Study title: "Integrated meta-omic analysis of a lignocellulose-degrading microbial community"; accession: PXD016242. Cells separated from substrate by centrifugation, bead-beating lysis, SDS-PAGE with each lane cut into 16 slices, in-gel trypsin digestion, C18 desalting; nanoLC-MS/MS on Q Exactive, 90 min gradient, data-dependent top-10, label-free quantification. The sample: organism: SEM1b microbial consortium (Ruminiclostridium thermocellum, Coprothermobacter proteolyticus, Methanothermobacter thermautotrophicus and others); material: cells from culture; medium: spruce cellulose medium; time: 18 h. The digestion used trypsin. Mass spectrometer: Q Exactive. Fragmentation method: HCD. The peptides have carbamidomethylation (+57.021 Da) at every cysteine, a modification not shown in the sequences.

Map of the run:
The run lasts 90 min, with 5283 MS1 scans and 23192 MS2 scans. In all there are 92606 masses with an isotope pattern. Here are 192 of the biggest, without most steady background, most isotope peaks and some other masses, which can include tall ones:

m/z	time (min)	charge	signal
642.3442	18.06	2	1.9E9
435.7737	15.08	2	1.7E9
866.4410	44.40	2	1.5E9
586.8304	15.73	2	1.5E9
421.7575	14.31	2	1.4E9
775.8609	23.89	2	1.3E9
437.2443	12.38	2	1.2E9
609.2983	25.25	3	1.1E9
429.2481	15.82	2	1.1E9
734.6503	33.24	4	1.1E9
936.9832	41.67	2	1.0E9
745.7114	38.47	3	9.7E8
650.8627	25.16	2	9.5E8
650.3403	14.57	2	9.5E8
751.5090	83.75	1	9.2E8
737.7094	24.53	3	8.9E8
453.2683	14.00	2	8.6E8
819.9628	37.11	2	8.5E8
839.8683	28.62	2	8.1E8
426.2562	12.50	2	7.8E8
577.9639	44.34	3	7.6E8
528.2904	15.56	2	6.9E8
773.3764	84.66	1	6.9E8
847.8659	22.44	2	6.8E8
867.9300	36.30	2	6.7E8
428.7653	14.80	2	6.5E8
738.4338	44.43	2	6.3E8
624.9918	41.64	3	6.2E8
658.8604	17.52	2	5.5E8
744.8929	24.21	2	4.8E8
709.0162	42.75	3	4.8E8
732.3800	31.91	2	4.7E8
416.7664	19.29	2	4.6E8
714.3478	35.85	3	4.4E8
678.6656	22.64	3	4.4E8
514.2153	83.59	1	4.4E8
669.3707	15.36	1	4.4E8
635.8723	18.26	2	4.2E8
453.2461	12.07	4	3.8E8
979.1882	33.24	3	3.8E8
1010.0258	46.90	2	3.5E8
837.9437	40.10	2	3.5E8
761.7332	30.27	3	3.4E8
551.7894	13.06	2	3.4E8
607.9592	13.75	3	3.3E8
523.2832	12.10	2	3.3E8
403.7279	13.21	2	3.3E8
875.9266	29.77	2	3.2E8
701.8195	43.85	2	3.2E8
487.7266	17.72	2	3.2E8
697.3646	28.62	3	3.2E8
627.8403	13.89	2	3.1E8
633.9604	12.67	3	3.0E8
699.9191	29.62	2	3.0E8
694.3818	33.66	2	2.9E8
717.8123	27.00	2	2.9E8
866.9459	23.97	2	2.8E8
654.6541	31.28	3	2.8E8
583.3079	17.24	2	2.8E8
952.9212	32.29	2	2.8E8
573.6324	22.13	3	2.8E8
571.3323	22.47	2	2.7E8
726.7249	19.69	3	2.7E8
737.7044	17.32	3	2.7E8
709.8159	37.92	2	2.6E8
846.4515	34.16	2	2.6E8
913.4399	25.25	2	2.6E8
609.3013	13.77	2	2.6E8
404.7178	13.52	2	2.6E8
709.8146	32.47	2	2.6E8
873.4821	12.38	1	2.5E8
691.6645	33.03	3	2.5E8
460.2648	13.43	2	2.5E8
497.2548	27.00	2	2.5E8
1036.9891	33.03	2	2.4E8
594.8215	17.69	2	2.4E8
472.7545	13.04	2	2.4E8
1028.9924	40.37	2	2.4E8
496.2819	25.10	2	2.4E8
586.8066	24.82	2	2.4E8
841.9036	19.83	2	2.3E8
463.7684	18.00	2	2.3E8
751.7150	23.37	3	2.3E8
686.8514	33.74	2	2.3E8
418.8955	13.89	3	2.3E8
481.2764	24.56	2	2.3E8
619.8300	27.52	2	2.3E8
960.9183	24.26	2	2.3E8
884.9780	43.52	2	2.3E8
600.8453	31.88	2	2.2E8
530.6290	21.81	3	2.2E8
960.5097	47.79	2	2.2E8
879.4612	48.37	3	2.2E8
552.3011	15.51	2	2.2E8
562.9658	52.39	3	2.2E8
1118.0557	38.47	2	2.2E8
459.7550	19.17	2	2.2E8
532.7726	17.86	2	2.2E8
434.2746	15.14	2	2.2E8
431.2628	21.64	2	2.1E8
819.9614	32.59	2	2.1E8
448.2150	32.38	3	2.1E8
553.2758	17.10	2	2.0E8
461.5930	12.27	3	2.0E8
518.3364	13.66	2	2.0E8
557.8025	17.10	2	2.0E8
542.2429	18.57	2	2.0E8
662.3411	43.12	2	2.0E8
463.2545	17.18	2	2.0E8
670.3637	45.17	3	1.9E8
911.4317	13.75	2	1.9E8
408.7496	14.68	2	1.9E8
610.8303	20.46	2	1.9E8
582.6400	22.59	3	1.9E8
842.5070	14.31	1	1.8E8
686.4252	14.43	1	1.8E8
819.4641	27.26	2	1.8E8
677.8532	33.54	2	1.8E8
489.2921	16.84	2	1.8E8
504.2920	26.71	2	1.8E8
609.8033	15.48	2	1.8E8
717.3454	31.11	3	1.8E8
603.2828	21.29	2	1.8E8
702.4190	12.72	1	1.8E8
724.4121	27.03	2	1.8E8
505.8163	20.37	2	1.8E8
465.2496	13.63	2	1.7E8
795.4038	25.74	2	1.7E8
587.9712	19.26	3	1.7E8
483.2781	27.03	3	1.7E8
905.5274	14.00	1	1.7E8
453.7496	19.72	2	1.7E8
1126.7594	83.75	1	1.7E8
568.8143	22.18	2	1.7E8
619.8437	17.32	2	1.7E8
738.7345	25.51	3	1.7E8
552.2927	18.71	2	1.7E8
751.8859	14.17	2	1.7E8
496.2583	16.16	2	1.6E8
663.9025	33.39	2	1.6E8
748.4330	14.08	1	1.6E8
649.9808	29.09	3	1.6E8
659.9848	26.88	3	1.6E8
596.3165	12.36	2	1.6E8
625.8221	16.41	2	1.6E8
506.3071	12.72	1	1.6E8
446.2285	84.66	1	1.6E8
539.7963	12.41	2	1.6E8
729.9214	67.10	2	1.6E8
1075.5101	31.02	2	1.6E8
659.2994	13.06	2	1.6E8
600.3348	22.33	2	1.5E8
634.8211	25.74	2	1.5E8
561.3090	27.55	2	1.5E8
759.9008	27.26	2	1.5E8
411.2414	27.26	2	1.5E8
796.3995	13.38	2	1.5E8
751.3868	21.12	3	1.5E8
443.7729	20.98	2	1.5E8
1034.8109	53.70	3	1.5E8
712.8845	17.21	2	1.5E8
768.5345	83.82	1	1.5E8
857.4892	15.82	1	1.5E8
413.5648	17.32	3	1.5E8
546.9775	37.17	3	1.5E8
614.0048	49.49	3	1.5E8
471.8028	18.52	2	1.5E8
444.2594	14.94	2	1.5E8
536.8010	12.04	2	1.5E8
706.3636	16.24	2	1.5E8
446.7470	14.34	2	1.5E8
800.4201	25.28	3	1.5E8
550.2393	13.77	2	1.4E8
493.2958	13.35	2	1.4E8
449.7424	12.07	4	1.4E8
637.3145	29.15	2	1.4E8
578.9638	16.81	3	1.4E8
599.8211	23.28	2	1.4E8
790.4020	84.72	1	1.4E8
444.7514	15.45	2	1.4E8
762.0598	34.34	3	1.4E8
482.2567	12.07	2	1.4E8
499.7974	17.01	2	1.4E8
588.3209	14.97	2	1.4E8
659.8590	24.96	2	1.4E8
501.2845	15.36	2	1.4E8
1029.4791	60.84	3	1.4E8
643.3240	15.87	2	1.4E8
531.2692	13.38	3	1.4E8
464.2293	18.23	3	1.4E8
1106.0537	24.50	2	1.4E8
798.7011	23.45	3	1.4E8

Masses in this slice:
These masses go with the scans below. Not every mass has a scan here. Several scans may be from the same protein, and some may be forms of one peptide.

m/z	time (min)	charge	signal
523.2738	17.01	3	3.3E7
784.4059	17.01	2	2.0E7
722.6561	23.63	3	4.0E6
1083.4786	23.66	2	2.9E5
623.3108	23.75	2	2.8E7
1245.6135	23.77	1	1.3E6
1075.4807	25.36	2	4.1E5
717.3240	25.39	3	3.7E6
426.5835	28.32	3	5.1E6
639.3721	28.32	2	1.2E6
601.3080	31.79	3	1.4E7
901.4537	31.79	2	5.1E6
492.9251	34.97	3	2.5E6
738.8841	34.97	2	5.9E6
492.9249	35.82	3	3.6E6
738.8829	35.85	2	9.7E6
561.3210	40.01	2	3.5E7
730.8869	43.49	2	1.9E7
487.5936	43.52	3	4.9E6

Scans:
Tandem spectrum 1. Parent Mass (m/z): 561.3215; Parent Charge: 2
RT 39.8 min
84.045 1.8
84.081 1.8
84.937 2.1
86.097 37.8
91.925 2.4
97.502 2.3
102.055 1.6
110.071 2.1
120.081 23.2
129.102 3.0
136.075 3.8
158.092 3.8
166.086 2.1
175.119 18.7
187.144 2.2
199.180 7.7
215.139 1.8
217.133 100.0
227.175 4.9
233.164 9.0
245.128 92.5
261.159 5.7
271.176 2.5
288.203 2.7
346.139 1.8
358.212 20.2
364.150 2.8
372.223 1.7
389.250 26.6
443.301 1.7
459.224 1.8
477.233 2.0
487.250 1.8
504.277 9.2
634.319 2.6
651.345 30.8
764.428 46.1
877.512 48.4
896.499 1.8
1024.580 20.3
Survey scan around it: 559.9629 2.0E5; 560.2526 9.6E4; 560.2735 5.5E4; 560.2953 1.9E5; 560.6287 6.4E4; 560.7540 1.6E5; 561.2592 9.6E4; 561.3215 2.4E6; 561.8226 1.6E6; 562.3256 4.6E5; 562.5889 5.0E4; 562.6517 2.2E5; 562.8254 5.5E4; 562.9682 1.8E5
Peak assignments: y1+ 175.12, y2+ 288.20, y3+ 389.25, y4+ 504.28, y5+ 651.35, y6+ 764.43, y7+ 877.51, y8+ 1024.58, b2+ 245.13, b3+ 358.21, y1-NH3+ 158.09, y2-NH3+ 271.18, y3-NH3+ 372.22, y4-NH3+ 487.25, y5-NH3+ 634.32, a2+ 217.13, int(TL-CO) 187.14, int(II-CO) 199.18, int(TL) 215.14, int(II) 227.18, int(FI-CO) 233.16, int(FI) 261.16, int(FDT-H2O) 346.14, int(FDT) 364.15, int(IFDT) 477.23, L/I immonium 86.10, F immonium 120.08
Assignment: PFIIFDTLR
ID confidence: confident, 99%
Source protein: Cysteine--tRNA ligase (cysS, A3DH43, Acetivibrio thermocellus)

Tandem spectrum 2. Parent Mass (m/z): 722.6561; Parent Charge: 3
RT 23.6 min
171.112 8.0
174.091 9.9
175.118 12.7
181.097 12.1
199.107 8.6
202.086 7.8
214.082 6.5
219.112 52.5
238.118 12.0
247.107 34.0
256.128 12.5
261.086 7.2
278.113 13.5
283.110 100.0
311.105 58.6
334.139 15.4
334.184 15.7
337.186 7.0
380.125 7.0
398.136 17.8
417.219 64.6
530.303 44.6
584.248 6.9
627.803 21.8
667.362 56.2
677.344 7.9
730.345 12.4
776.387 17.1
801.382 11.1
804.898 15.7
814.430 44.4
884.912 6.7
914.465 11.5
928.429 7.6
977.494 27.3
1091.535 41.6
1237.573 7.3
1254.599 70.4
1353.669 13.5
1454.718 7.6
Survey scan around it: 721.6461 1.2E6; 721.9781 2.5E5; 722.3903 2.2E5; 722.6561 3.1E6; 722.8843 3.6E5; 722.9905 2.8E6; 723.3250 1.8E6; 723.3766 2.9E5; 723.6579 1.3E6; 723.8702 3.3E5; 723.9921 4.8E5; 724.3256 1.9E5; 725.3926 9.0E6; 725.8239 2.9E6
Peak assignments: y1+ 175.12, y4+ 417.22, y5+ 530.30, y6+ 667.36, y6++ 334.18, y7+ 814.43, y8+ 977.49, y9+ 1091.54, y10+ 1254.60, y10++ 627.80, y11+ 1353.67, y12+ 1454.72, y13++ 776.39, y14++ 804.90, y15++ 884.91, y16++ 928.43, b2+ 311.11, b3+ 398.14, y10-NH3+ 1237.57, b2-CH4SO+ 247.11, b3-CH4SO+ 334.14, b3-H2O+ 380.13, a2+ 283.11, int(IG) 171.11, int(PT-H2O) 181.10, int(PT) 199.11, int(GPT-H2O) 238.12, int(GPT) 256.13, int(YN) 278.11
Assignment: M[Oxidation]YSCGPTVYNYFHIGNAR
ID confidence: confident, 99%
Source protein: Cysteine--tRNA ligase (cysS, A3DH43, Acetivibrio thermocellus)

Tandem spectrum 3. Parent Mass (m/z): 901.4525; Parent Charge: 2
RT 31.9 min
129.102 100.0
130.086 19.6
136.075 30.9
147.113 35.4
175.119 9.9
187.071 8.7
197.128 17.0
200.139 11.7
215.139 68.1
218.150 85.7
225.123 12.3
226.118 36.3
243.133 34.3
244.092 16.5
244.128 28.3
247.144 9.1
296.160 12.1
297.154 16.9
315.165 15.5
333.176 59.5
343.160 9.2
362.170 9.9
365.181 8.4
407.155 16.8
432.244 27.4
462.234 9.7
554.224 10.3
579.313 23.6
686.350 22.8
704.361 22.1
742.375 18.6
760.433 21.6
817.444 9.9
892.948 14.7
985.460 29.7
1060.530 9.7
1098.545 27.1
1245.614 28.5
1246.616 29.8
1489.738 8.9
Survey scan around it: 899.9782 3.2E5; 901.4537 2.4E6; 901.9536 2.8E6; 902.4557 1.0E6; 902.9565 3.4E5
Peak assignments: y1+ 147.11, y2+ 218.15, y3+ 333.18, y4+ 432.24, y5+ 579.31, y6+ 742.38, y8+ 985.46, y9+ 1098.55, y10+ 1245.61, b2+ 243.13, b6+ 704.36, b7+ 817.44, b9+ 1060.53, y1-H2O+ 129.10, y1-NH3+ 130.09, y2-H2O+ 200.14, y3-H2O+ 315.17, b2-H2O+ 225.12, b3-H2O+ 296.16, b6-H2O+ 686.35, a2+ 215.14, int(AD) 187.07, int(NE) 244.09, int(DK) 244.13, int(FV) 247.14, int(FVD) 362.17, int(NEY) 407.16, int(ADKF) 462.23, int(NEYF) 554.22, Y immonium 136.08, y10+ 13C 1246.62
Assignment: ELADKFINEYFVDAK
ID confidence: confident, 99%
Source protein: Cysteine--tRNA ligase (cysS, A3DH43, Acetivibrio thermocellus)

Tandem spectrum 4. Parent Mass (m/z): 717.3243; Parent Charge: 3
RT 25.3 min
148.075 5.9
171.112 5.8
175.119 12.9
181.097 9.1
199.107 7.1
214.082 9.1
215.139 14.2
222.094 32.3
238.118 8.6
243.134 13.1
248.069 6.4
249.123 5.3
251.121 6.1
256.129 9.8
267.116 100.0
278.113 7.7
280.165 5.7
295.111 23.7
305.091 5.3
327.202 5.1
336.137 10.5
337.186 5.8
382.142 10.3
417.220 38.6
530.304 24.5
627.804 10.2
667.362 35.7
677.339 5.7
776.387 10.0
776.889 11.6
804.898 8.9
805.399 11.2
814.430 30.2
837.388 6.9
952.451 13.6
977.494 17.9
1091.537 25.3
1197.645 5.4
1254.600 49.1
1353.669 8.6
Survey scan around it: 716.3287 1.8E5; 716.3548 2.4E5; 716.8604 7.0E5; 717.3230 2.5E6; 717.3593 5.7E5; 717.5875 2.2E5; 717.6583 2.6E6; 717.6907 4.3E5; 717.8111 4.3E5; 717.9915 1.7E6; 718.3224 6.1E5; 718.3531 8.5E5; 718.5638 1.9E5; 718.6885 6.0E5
Against scan 2, this peptide measures about 16.00 Da lighter. The peaks in common include scan 2's y7+, y8+, y9+, y10+, y10++, y11+, y13++ and y14++. Moved by the same mass: that scan's b2+ to 295.11, b3+ to 382.14.
Peak assignments: y1+ 175.12, y4+ 417.22, y5+ 530.30, y6+ 667.36, y7+ 814.43, y8+ 977.49, y9+ 1091.54, y10+ 1254.60, y10++ 627.80, y11+ 1353.67, y11++ 677.34, y13++ 776.39, y14++ 804.90, b2+ 295.11, b3+ 382.14, a2+ 267.12, int(IG) 171.11, int(PT-H2O) 181.10, int(PT) 199.11, int(GPT-H2O) 238.12, int(SC) 248.07, int(GPT) 256.13, int(YN) 278.11, int(SCG) 305.09, y13++ 13C 776.89, y14++ 13C 805.40
Assignment: MYSCGPTVYNYFHIGNAR
ID confidence: confident, 99%
Source protein: Cysteine--tRNA ligase (cysS, A3DH43, Acetivibrio thermocellus)

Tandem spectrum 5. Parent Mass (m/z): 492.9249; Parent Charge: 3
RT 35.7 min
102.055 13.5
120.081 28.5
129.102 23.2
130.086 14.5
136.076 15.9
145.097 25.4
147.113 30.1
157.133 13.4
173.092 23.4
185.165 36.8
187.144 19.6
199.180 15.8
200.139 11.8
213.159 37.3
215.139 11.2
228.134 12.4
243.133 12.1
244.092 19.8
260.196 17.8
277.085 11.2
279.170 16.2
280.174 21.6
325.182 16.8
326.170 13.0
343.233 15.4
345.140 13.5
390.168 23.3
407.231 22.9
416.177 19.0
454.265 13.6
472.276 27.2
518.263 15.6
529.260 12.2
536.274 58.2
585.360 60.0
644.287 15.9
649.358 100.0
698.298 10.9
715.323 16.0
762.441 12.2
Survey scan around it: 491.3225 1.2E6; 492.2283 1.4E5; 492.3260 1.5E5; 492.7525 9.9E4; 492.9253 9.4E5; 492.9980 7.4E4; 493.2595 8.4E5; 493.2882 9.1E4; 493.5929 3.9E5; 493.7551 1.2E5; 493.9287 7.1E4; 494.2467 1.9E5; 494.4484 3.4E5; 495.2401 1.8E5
Peak assignments: y1+ 147.11, y2+ 260.20, y3+ 407.23, y4+ 536.27, y5+ 649.36, y5++ 325.18, y6+ 762.44, b2+ 173.09, b4+ 416.18, b5+ 529.26, b6+ 644.29, b7+ 715.32, y1-H2O+ 129.10, y1-NH3+ 130.09, y3-CH4SO+ 343.23, y4-CH4SO+ 472.28, y4-H2O+ 518.26, y5-CH4SO+ 585.36, b7-NH3+ 698.30, a2+ 145.10, int(NI-CO) 200.14, int(IE-CO) 215.14, int(NI) 228.13, int(IE) 243.13, int(EN) 244.09, int(EM[Oxidation]) 277.09, int(TEN) 345.14, int(IEM[Oxidation]) 390.17, E immonium 102.06
Assignment: ATENIDAIIEM[Oxidation]IK
ID confidence: confident, 99%
Source protein: Cysteine--tRNA ligase (cysS, A3DH43, Acetivibrio thermocellus)

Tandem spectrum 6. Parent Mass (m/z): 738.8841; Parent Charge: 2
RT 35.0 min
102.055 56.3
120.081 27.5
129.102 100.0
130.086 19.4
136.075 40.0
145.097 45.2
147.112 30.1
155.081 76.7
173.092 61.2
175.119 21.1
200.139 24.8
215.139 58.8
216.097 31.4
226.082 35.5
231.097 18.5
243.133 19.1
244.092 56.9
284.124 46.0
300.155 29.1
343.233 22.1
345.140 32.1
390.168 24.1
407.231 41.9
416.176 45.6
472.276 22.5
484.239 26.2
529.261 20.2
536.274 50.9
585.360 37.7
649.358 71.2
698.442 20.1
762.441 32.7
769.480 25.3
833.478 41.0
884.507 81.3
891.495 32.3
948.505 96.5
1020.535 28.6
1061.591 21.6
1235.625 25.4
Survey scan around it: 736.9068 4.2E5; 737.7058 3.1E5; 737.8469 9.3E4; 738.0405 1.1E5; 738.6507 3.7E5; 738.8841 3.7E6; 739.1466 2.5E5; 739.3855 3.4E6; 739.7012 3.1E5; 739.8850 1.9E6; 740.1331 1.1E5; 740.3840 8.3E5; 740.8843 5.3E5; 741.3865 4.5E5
The same neutral mass as scan 5, in a different charge state. Recurring here: scan 5's b2+, b4+, b5+, y1+, y3+, y4+, y5+ and y6+.
Peak assignments: y1+ 147.11, y3+ 407.23, y4+ 536.27, y5+ 649.36, y6+ 762.44, y7+ 833.48, y8+ 948.51, y9+ 1061.59, b2+ 173.09, b4+ 416.18, b5+ 529.26, y1-H2O+ 129.10, y1-NH3+ 130.09, y3-CH4SO+ 343.23, y4-CH4SO+ 472.28, y5-CH4SO+ 585.36, y6-CH4SO+ 698.44, y7-CH4SO+ 769.48, y8-CH4SO+ 884.51, b2-H2O+ 155.08, b3-H2O+ 284.12, a2+ 145.10, int(IE-CO) 215.14, int(EN-CO) 216.10, int(EN-H2O) 226.08, int(TE) 231.10, int(IE) 243.13, int(EN) 244.09, int(IDA) 300.16, int(TEN) 345.14, int(IEM[Oxidation]) 390.17, E immonium 102.06
Assignment: ATENIDAIIEM[Oxidation]IK
ID confidence: confident, 99%
Source protein: Cysteine--tRNA ligase (cysS, A3DH43, Acetivibrio thermocellus)

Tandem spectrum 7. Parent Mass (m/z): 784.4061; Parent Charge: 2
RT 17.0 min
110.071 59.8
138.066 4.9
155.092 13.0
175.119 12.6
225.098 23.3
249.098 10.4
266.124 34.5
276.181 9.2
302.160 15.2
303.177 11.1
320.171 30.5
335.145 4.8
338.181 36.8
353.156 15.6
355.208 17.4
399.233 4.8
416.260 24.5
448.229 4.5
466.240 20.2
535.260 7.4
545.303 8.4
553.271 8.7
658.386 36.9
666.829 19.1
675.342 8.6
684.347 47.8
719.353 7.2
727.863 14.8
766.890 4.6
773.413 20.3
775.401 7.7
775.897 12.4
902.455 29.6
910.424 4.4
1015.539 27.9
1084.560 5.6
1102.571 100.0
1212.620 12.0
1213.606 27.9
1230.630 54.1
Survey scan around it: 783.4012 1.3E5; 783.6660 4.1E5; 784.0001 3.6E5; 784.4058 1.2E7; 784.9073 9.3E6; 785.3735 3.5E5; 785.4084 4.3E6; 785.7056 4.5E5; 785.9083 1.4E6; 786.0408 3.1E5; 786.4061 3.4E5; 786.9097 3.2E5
Peak assignments: y1+ 175.12, y3+ 303.18, y4+ 416.26, y5+ 545.30, y6+ 658.39, y7+ 773.41, y8+ 902.46, y9+ 1015.54, y10+ 1102.57, y11+ 1230.63, y12++ 684.35, y13++ 727.86, b3+ 338.18, b4+ 466.24, b5+ 553.27, b8+ 910.42, y4-NH3+ 399.23, y10-H2O+ 1084.56, y11-H2O+ 1212.62, y11-NH3+ 1213.61, y12-H2O++ 675.34, y13-NH3++ 719.35, b3-H2O+ 320.17, b4-H2O+ 448.23, b5-H2O+ 535.26, precursor-H2O++ 775.40, precursor-NH3++ 775.90, int(SH) 225.10, int(HQ) 266.12, int(SHQ-H2O) 335.15, int(SHQ) 353.16, H immonium 110.07
Assignment: LSHQSLEDLELGAR
ID confidence: confident, 99%
Source protein: Cysteine--tRNA ligase (cysS, A3DH43, Acetivibrio thermocellus)

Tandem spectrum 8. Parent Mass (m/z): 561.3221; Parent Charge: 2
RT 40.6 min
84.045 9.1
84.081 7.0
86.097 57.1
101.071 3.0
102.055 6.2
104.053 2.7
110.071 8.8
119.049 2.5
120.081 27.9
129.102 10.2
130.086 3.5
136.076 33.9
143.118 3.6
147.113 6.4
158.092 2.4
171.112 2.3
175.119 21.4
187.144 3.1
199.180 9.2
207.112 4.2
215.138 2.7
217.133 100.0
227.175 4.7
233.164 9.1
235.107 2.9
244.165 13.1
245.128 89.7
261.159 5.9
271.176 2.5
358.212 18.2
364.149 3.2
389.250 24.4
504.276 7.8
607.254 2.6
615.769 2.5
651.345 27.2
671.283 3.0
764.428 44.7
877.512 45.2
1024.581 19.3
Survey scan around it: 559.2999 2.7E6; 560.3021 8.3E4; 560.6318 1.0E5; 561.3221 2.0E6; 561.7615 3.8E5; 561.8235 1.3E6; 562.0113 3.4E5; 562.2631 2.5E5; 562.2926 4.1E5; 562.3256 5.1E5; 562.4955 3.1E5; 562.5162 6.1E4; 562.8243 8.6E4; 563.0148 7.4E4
The same precursor as scan 1. Shared peaks include that scan's b3+, y1+, y3+, y4+, y5+, y6+, y7+ and y8+.
Peak assignments: y1+ 175.12, y3+ 389.25, y4+ 504.28, y5+ 651.35, y6+ 764.43, y7+ 877.51, y8+ 1024.58, b2+ 245.13, b3+ 358.21, y1-NH3+ 158.09, y2-NH3+ 271.18, a2+ 217.13, int(TL-CO) 187.14, int(II-CO) 199.18, int(TL) 215.14, int(II) 227.18, int(FI-CO) 233.16, int(FI) 261.16, int(FDT) 364.15, L/I immonium 86.10, F immonium 120.08
Assignment: PFIIFDTLR
ID confidence: confident, 99%
Source protein: Cysteine--tRNA ligase (cysS, A3DH43, Acetivibrio thermocellus)

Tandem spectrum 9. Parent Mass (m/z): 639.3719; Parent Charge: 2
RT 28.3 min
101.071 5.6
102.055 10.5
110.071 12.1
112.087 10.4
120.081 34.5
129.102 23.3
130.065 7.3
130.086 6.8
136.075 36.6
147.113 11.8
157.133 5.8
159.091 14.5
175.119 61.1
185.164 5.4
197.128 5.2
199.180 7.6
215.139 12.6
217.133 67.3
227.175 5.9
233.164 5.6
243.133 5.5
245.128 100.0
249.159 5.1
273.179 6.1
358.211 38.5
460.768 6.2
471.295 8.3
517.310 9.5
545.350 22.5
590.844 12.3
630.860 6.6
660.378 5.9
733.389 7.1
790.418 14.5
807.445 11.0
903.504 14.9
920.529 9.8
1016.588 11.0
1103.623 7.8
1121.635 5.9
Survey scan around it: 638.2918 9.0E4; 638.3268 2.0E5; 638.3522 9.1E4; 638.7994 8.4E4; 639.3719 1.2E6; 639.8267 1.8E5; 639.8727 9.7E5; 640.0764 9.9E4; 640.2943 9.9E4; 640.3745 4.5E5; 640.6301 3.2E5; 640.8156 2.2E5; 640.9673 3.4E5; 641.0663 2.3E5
Compared with scan 8, this peptide measures about 156.10 Da heavier. Shared peaks include that scan's b2+, b3+ and y1+. Shifted by that mass: that scan's y3+ to 545.35 (y4+ here), y4+ to 660.38 (y5+ here), y5+ to 807.45 (y6+ here), y6+ to 920.53 (y7+ here).
Peak assignments: y1+ 175.12, y4+ 545.35, y5+ 660.38, y6+ 807.45, y7+ 920.53, y7++ 460.77, y8++ 517.31, y9++ 590.84, b2+ 245.13, b3+ 358.21, b4+ 471.30, b6+ 733.39, b9+ 1103.62, y6-NH3+ 790.42, y7-NH3+ 903.50, y8-NH3+ 1016.59, a2+ 217.13, precursor-NH3++ 630.86, int(TL-H2O) 197.13, int(II-CO) 199.18, int(TL) 215.14, int(II) 227.18, R-NH3 immonium 112.09, F immonium 120.08
Assignment: PFIIFDTLRR
ID confidence: confident, 99%
Source protein: Cysteine--tRNA ligase (cysS, A3DH43, Acetivibrio thermocellus)

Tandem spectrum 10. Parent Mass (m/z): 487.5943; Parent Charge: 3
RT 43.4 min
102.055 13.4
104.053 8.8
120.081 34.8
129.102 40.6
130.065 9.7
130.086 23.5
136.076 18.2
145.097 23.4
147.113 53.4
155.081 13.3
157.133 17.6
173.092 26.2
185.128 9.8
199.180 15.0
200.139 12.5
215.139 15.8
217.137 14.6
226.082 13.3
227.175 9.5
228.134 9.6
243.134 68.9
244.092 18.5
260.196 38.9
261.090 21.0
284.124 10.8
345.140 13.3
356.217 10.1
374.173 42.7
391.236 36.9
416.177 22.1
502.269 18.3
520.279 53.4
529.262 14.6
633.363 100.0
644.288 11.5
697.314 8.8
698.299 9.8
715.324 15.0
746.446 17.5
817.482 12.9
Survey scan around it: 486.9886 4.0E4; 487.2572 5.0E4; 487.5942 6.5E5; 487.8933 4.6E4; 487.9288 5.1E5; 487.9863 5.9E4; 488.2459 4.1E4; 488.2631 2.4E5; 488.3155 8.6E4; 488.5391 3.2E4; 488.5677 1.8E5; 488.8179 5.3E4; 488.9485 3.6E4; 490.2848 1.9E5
Against scan 5, the neutral mass is about 15.99 Da lighter. Recurring here: scan 5's b2+, b4+, b5+, b6+, b7+, y1+ and y2+. Shifted by that mass: that scan's y3+ to 391.24, y4+ to 520.28, y5+ to 633.36, y6+ to 746.45.
Peak assignments: y1+ 147.11, y2+ 260.20, y3+ 391.24, y4+ 520.28, y5+ 633.36, y6+ 746.45, y7+ 817.48, b2+ 173.09, b4+ 416.18, b5+ 529.26, b6+ 644.29, b7+ 715.32, y1-H2O+ 129.10, y1-NH3+ 130.09, y4-H2O+ 502.27, b2-H2O+ 155.08, b3-H2O+ 284.12, b7-H2O+ 697.31, b7-NH3+ 698.30, a2+ 145.10, int(AI-CO) 157.13, int(AI) 185.13, int(II-CO) 199.18, int(NI-CO) 200.14, int(IE-CO) 215.14, int(EN-H2O) 226.08, int(II) 227.18, int(NI) 228.13, int(IE) 243.13, int(EN) 244.09, int(EM) 261.09, int(TEN) 345.14, int(IIE) 356.22, int(IEM) 374.17, E immonium 102.06, M immonium 104.05
Assignment: ATENIDAIIEMIK
ID confidence: confident, 99%
Source protein: Cysteine--tRNA ligase (cysS, A3DH43, Acetivibrio thermocellus)

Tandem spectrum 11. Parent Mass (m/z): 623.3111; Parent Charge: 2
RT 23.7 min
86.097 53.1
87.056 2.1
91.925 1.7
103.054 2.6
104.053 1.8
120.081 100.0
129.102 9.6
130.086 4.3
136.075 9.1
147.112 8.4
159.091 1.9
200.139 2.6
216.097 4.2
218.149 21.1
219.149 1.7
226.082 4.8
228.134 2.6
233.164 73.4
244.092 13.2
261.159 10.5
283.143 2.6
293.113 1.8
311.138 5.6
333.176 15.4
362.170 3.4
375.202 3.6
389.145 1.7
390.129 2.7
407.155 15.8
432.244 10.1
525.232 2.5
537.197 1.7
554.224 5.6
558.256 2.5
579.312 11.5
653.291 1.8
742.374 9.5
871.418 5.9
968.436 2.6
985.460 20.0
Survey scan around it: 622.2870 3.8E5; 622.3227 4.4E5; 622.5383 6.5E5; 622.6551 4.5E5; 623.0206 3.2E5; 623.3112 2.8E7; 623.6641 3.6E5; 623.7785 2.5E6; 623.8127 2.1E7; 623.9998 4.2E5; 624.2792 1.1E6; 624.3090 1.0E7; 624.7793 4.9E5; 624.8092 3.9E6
Against scan 3, the neutral mass is about 556.28 Da lighter. Shared peaks include that scan's y1+, y2+, y3+, y4+, y5+, y6+ and y8+. Shifted by that mass: scan 3's b7+ to 261.16 (b2+ here).
Peak assignments: y1+ 147.11, y2+ 218.15, y3+ 333.18, y4+ 432.24, y5+ 579.31, y6+ 742.37, y7+ 871.42, y8+ 985.46, b2+ 261.16, b3+ 375.20, y1-H2O+ 129.10, y1-NH3+ 130.09, y2-H2O+ 200.14, y8-NH3+ 968.44, a2+ 233.16, int(NE-CO) 216.10, int(NE-H2O) 226.08, int(IN) 228.13, int(NE) 244.09, int(YF-CO) 283.14, int(EY) 293.11, int(YF) 311.14, int(FVD) 362.17, int(NEY-H2O) 389.15, int(NEY) 407.16, int(YFVD) 525.23, int(NEYF) 554.22, L/I immonium 86.10, N immonium 87.06, F immonium 120.08, Y immonium 136.08
Assignment: FINEYFVDAK
ID confidence: confident, 99%
Source protein: Cysteine--tRNA ligase (cysS, A3DH43, Acetivibrio thermocellus)

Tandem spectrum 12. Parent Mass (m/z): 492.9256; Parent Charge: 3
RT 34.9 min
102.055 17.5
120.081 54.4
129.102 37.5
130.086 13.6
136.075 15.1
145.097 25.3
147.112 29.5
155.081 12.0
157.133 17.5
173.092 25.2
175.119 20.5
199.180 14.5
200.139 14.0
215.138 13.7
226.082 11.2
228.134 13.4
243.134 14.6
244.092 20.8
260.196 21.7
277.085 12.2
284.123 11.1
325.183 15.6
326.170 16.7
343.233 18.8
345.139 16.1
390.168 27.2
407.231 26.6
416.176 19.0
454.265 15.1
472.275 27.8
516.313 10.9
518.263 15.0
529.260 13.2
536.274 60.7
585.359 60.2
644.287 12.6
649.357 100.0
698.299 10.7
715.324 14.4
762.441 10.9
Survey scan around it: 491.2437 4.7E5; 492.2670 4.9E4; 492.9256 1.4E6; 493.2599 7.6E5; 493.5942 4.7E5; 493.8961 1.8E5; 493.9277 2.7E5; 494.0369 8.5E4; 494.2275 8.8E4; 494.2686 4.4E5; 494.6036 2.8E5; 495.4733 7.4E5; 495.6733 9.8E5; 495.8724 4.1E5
The same neutral mass as scan 6, at another charge and at about the same time. The peaks in common include that scan's b2+, b4+, b5+, y1+, y3+, y4+, y5+ and y6+.
Peak assignments: y1+ 147.11, y2+ 260.20, y3+ 407.23, y4+ 536.27, y5+ 649.36, y5++ 325.18, y6+ 762.44, b2+ 173.09, b4+ 416.18, b5+ 529.26, b6+ 644.29, b7+ 715.32, y1-H2O+ 129.10, y1-NH3+ 130.09, y3-CH4SO+ 343.23, y4-CH4SO+ 472.28, y4-H2O+ 518.26, y5-CH4SO+ 585.36, b2-H2O+ 155.08, b3-H2O+ 284.12, b7-NH3+ 698.30, a2+ 145.10, int(NI-CO) 200.14, int(IE-CO) 215.14, int(EN-H2O) 226.08, int(NI) 228.13, int(IE) 243.13, int(EN) 244.09, int(EM[Oxidation]) 277.09, int(TEN) 345.14, int(IEM[Oxidation]) 390.17, E immonium 102.06
Assignment: ATENIDAIIEM[Oxidation]IK
ID confidence: confident, 99%
Source protein: Cysteine--tRNA ligase (cysS, A3DH43, Acetivibrio thermocellus)

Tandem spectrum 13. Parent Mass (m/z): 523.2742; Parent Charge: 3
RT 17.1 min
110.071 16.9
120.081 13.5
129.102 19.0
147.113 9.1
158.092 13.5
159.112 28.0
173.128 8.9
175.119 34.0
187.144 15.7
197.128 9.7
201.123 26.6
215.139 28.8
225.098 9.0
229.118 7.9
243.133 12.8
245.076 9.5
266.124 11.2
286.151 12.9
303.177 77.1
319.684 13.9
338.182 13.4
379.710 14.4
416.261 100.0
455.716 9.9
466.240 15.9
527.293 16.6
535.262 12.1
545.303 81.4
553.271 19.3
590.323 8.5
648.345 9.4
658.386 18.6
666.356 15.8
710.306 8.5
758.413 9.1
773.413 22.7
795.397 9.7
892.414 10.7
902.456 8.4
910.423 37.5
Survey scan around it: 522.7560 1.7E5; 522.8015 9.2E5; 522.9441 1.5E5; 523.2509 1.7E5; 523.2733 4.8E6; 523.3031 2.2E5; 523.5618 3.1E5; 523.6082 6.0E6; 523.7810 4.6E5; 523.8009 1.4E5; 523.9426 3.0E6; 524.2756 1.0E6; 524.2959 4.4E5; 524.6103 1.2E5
Same neutral mass as scan 7, at another charge and at about the same time. Shared peaks include that scan's b8+, y1+, y3+, y4+, y5+, y6+, y7+ and y8+.
Peak assignments: y1+ 175.12, y3+ 303.18, y4+ 416.26, y5+ 545.30, y6+ 658.39, y7+ 773.41, y8+ 902.46, b2+ 201.12, b3+ 338.18, b4+ 466.24, b5+ 553.27, b6+ 666.36, b7+ 795.40, b8+ 910.42, b8++ 455.72, y1-NH3+ 158.09, y3-NH3+ 286.15, y5-H2O+ 527.29, b5-H2O+ 535.26, b6-H2O+ 648.35, b8-H2O+ 892.41, a2+ 173.13, int(LE-CO) 215.14, int(SH) 225.10, int(DL) 229.12, int(LE) 243.13, int(ED) 245.08, int(HQ) 266.12, H immonium 110.07
Assignment: LSHQSLEDLELGAR
ID confidence: confident, 99%
Source protein: Cysteine--tRNA ligase (cysS, A3DH43, Acetivibrio thermocellus)

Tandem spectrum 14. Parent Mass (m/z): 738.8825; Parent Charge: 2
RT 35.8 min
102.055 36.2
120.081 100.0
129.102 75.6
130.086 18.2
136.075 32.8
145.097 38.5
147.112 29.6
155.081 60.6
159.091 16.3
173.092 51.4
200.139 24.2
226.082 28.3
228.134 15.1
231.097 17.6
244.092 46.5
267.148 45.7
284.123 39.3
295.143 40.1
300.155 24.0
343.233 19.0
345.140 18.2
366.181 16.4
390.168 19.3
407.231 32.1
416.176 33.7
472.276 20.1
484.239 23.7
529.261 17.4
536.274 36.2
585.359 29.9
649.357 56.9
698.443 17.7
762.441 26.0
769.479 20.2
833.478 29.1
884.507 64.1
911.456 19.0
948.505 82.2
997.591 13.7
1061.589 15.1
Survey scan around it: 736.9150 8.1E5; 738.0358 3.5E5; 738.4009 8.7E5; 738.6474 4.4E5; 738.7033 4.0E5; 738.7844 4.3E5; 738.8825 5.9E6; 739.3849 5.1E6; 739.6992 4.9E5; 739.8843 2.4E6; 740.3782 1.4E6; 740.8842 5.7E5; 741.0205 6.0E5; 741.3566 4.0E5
Same neutral mass as scan 5, at another charge and at about the same time. The peaks in common include that scan's b2+, b4+, b5+, y1+, y3+, y4+, y5+ and y6+.
Peak assignments: y1+ 147.11, y3+ 407.23, y4+ 536.27, y5+ 649.36, y6+ 762.44, y7+ 833.48, y8+ 948.51, y9+ 1061.59, b2+ 173.09, b4+ 416.18, b5+ 529.26, y1-H2O+ 129.10, y1-NH3+ 130.09, y3-CH4SO+ 343.23, y4-CH4SO+ 472.28, y5-CH4SO+ 585.36, y6-CH4SO+ 698.44, y7-CH4SO+ 769.48, y8-CH4SO+ 884.51, y9-CH4SO+ 997.59, b2-H2O+ 155.08, b3-H2O+ 284.12, a2+ 145.10, int(NI-CO) 200.14, int(EN-H2O) 226.08, int(NI) 228.13, int(TE) 231.10, int(EN) 244.09, int(IDA) 300.16, int(TEN) 345.14, int(IEM[Oxidation]) 390.17, E immonium 102.06
Assignment: ATENIDAIIEM[Oxidation]IK
ID confidence: confident, 99%
Source protein: Cysteine--tRNA ligase (cysS, A3DH43, Acetivibrio thermocellus)

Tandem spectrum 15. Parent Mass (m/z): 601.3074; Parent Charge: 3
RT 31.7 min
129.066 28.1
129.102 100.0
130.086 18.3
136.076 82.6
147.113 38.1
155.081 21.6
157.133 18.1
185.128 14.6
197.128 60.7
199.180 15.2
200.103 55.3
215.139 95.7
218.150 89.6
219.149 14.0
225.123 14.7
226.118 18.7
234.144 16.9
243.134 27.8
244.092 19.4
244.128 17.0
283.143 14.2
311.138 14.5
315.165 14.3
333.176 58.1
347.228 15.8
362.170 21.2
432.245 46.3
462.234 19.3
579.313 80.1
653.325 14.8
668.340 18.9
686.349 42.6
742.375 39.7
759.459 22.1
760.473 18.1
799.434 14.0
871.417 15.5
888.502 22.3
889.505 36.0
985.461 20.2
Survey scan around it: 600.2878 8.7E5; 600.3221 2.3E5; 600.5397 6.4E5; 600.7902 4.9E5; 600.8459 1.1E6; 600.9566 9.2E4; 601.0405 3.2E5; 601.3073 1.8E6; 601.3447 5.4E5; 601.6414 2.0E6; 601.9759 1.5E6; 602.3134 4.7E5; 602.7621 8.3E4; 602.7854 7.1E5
Same neutral mass as scan 3, in a different charge state and at about the same time. Recurring here: that scan's b2+, y1+, y2+, y3+, y4+, y5+, y6+ and y8+.
Peak assignments: y1+ 147.11, y2+ 218.15, y3+ 333.18, y4+ 432.25, y5+ 579.31, y6+ 742.38, y7+ 871.42, y8+ 985.46, b2+ 243.13, y1-H2O+ 129.10, y1-NH3+ 130.09, y3-H2O+ 315.17, b2-H2O+ 225.12, b6-H2O+ 686.35, b7-H2O+ 799.43, a2+ 215.14, int(LA-CO) 157.13, int(LA) 185.13, int(NE) 244.09, int(DK) 244.13, int(YF-CO) 283.14, int(YF) 311.14, int(FVD) 362.17, int(ADKF) 462.23, Y immonium 136.08
Assignment: ELADKFINEYFVDAK
ID confidence: confident, 99%
Source protein: Cysteine--tRNA ligase (cysS, A3DH43, Acetivibrio thermocellus)

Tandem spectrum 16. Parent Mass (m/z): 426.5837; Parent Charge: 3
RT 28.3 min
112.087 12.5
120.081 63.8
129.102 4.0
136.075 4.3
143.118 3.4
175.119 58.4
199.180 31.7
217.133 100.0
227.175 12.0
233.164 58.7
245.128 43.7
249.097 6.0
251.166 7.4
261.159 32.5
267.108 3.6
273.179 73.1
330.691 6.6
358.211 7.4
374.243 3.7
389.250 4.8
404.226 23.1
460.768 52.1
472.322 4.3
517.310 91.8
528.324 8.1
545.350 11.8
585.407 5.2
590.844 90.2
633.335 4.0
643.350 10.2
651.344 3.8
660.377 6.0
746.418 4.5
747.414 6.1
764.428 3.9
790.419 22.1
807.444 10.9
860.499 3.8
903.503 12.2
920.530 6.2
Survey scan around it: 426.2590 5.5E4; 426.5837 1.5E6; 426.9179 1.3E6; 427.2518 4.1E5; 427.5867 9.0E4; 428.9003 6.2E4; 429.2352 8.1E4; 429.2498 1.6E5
The same neutral mass as scan 9, in a different charge state and at about the same time. Shared peaks include scan 9's y1+, y4+, y5+, y6+, y7+, y7++, y8++ and y9++.
Peak assignments: y1+ 175.12, y4+ 545.35, y4++ 273.18, y5+ 660.38, y5++ 330.69, y6+ 807.44, y6++ 404.23, y7+ 920.53, y7++ 460.77, y8++ 517.31, y9++ 590.84, b2+ 245.13, b3+ 358.21, y4-NH3+ 528.32, y5-NH3+ 643.35, y6-NH3+ 790.42, y7-NH3+ 903.50, a2+ 217.13, int(II-CO) 199.18, int(II) 227.18, int(FI-CO) 233.16, int(FI) 261.16, int(FII) 374.24, R-NH3 immonium 112.09, F immonium 120.08
Assignment: PFIIFDTLRR
ID confidence: confident, 99%
Source protein: Cysteine--tRNA ligase (cysS, A3DH43, Acetivibrio thermocellus)

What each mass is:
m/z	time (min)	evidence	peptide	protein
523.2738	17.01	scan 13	LSHQSLEDLELGAR	cysS
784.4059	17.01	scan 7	LSHQSLEDLELGAR	cysS
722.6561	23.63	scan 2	M[Oxidation]YSCGPTVYNYFHIGNAR	cysS
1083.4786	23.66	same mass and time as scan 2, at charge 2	M[Oxidation]YSCGPTVYNYFHIGNAR	cysS
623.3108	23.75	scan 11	FINEYFVDAK	cysS
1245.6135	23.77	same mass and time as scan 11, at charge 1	FINEYFVDAK	cysS
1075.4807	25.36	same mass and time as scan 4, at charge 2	MYSCGPTVYNYFHIGNAR	cysS
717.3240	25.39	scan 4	MYSCGPTVYNYFHIGNAR	cysS
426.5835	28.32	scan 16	PFIIFDTLRR	cysS
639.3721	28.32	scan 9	PFIIFDTLRR	cysS
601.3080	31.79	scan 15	ELADKFINEYFVDAK	cysS
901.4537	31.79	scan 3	ELADKFINEYFVDAK	cysS
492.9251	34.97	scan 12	ATENIDAIIEM[Oxidation]IK	cysS
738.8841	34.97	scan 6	ATENIDAIIEM[Oxidation]IK	cysS
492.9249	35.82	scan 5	ATENIDAIIEM[Oxidation]IK	cysS
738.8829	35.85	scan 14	ATENIDAIIEM[Oxidation]IK	cysS
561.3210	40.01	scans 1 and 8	PFIIFDTLR	cysS
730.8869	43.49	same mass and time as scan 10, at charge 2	ATENIDAIIEMIK	cysS
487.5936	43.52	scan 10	ATENIDAIIEMIK	cysS

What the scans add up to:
- Scans 1, 2, 3, 4, 5, 6, 7, 8, 9, 10, 11, 12, 13, 14, 15 and 16: 7 peptides of Cysteine--tRNA ligase (cysS, A3DH43, Acetivibrio thermocellus). These scans cover residues 24-51, 86-100, 113-125 and 153-166 of its 468 residues.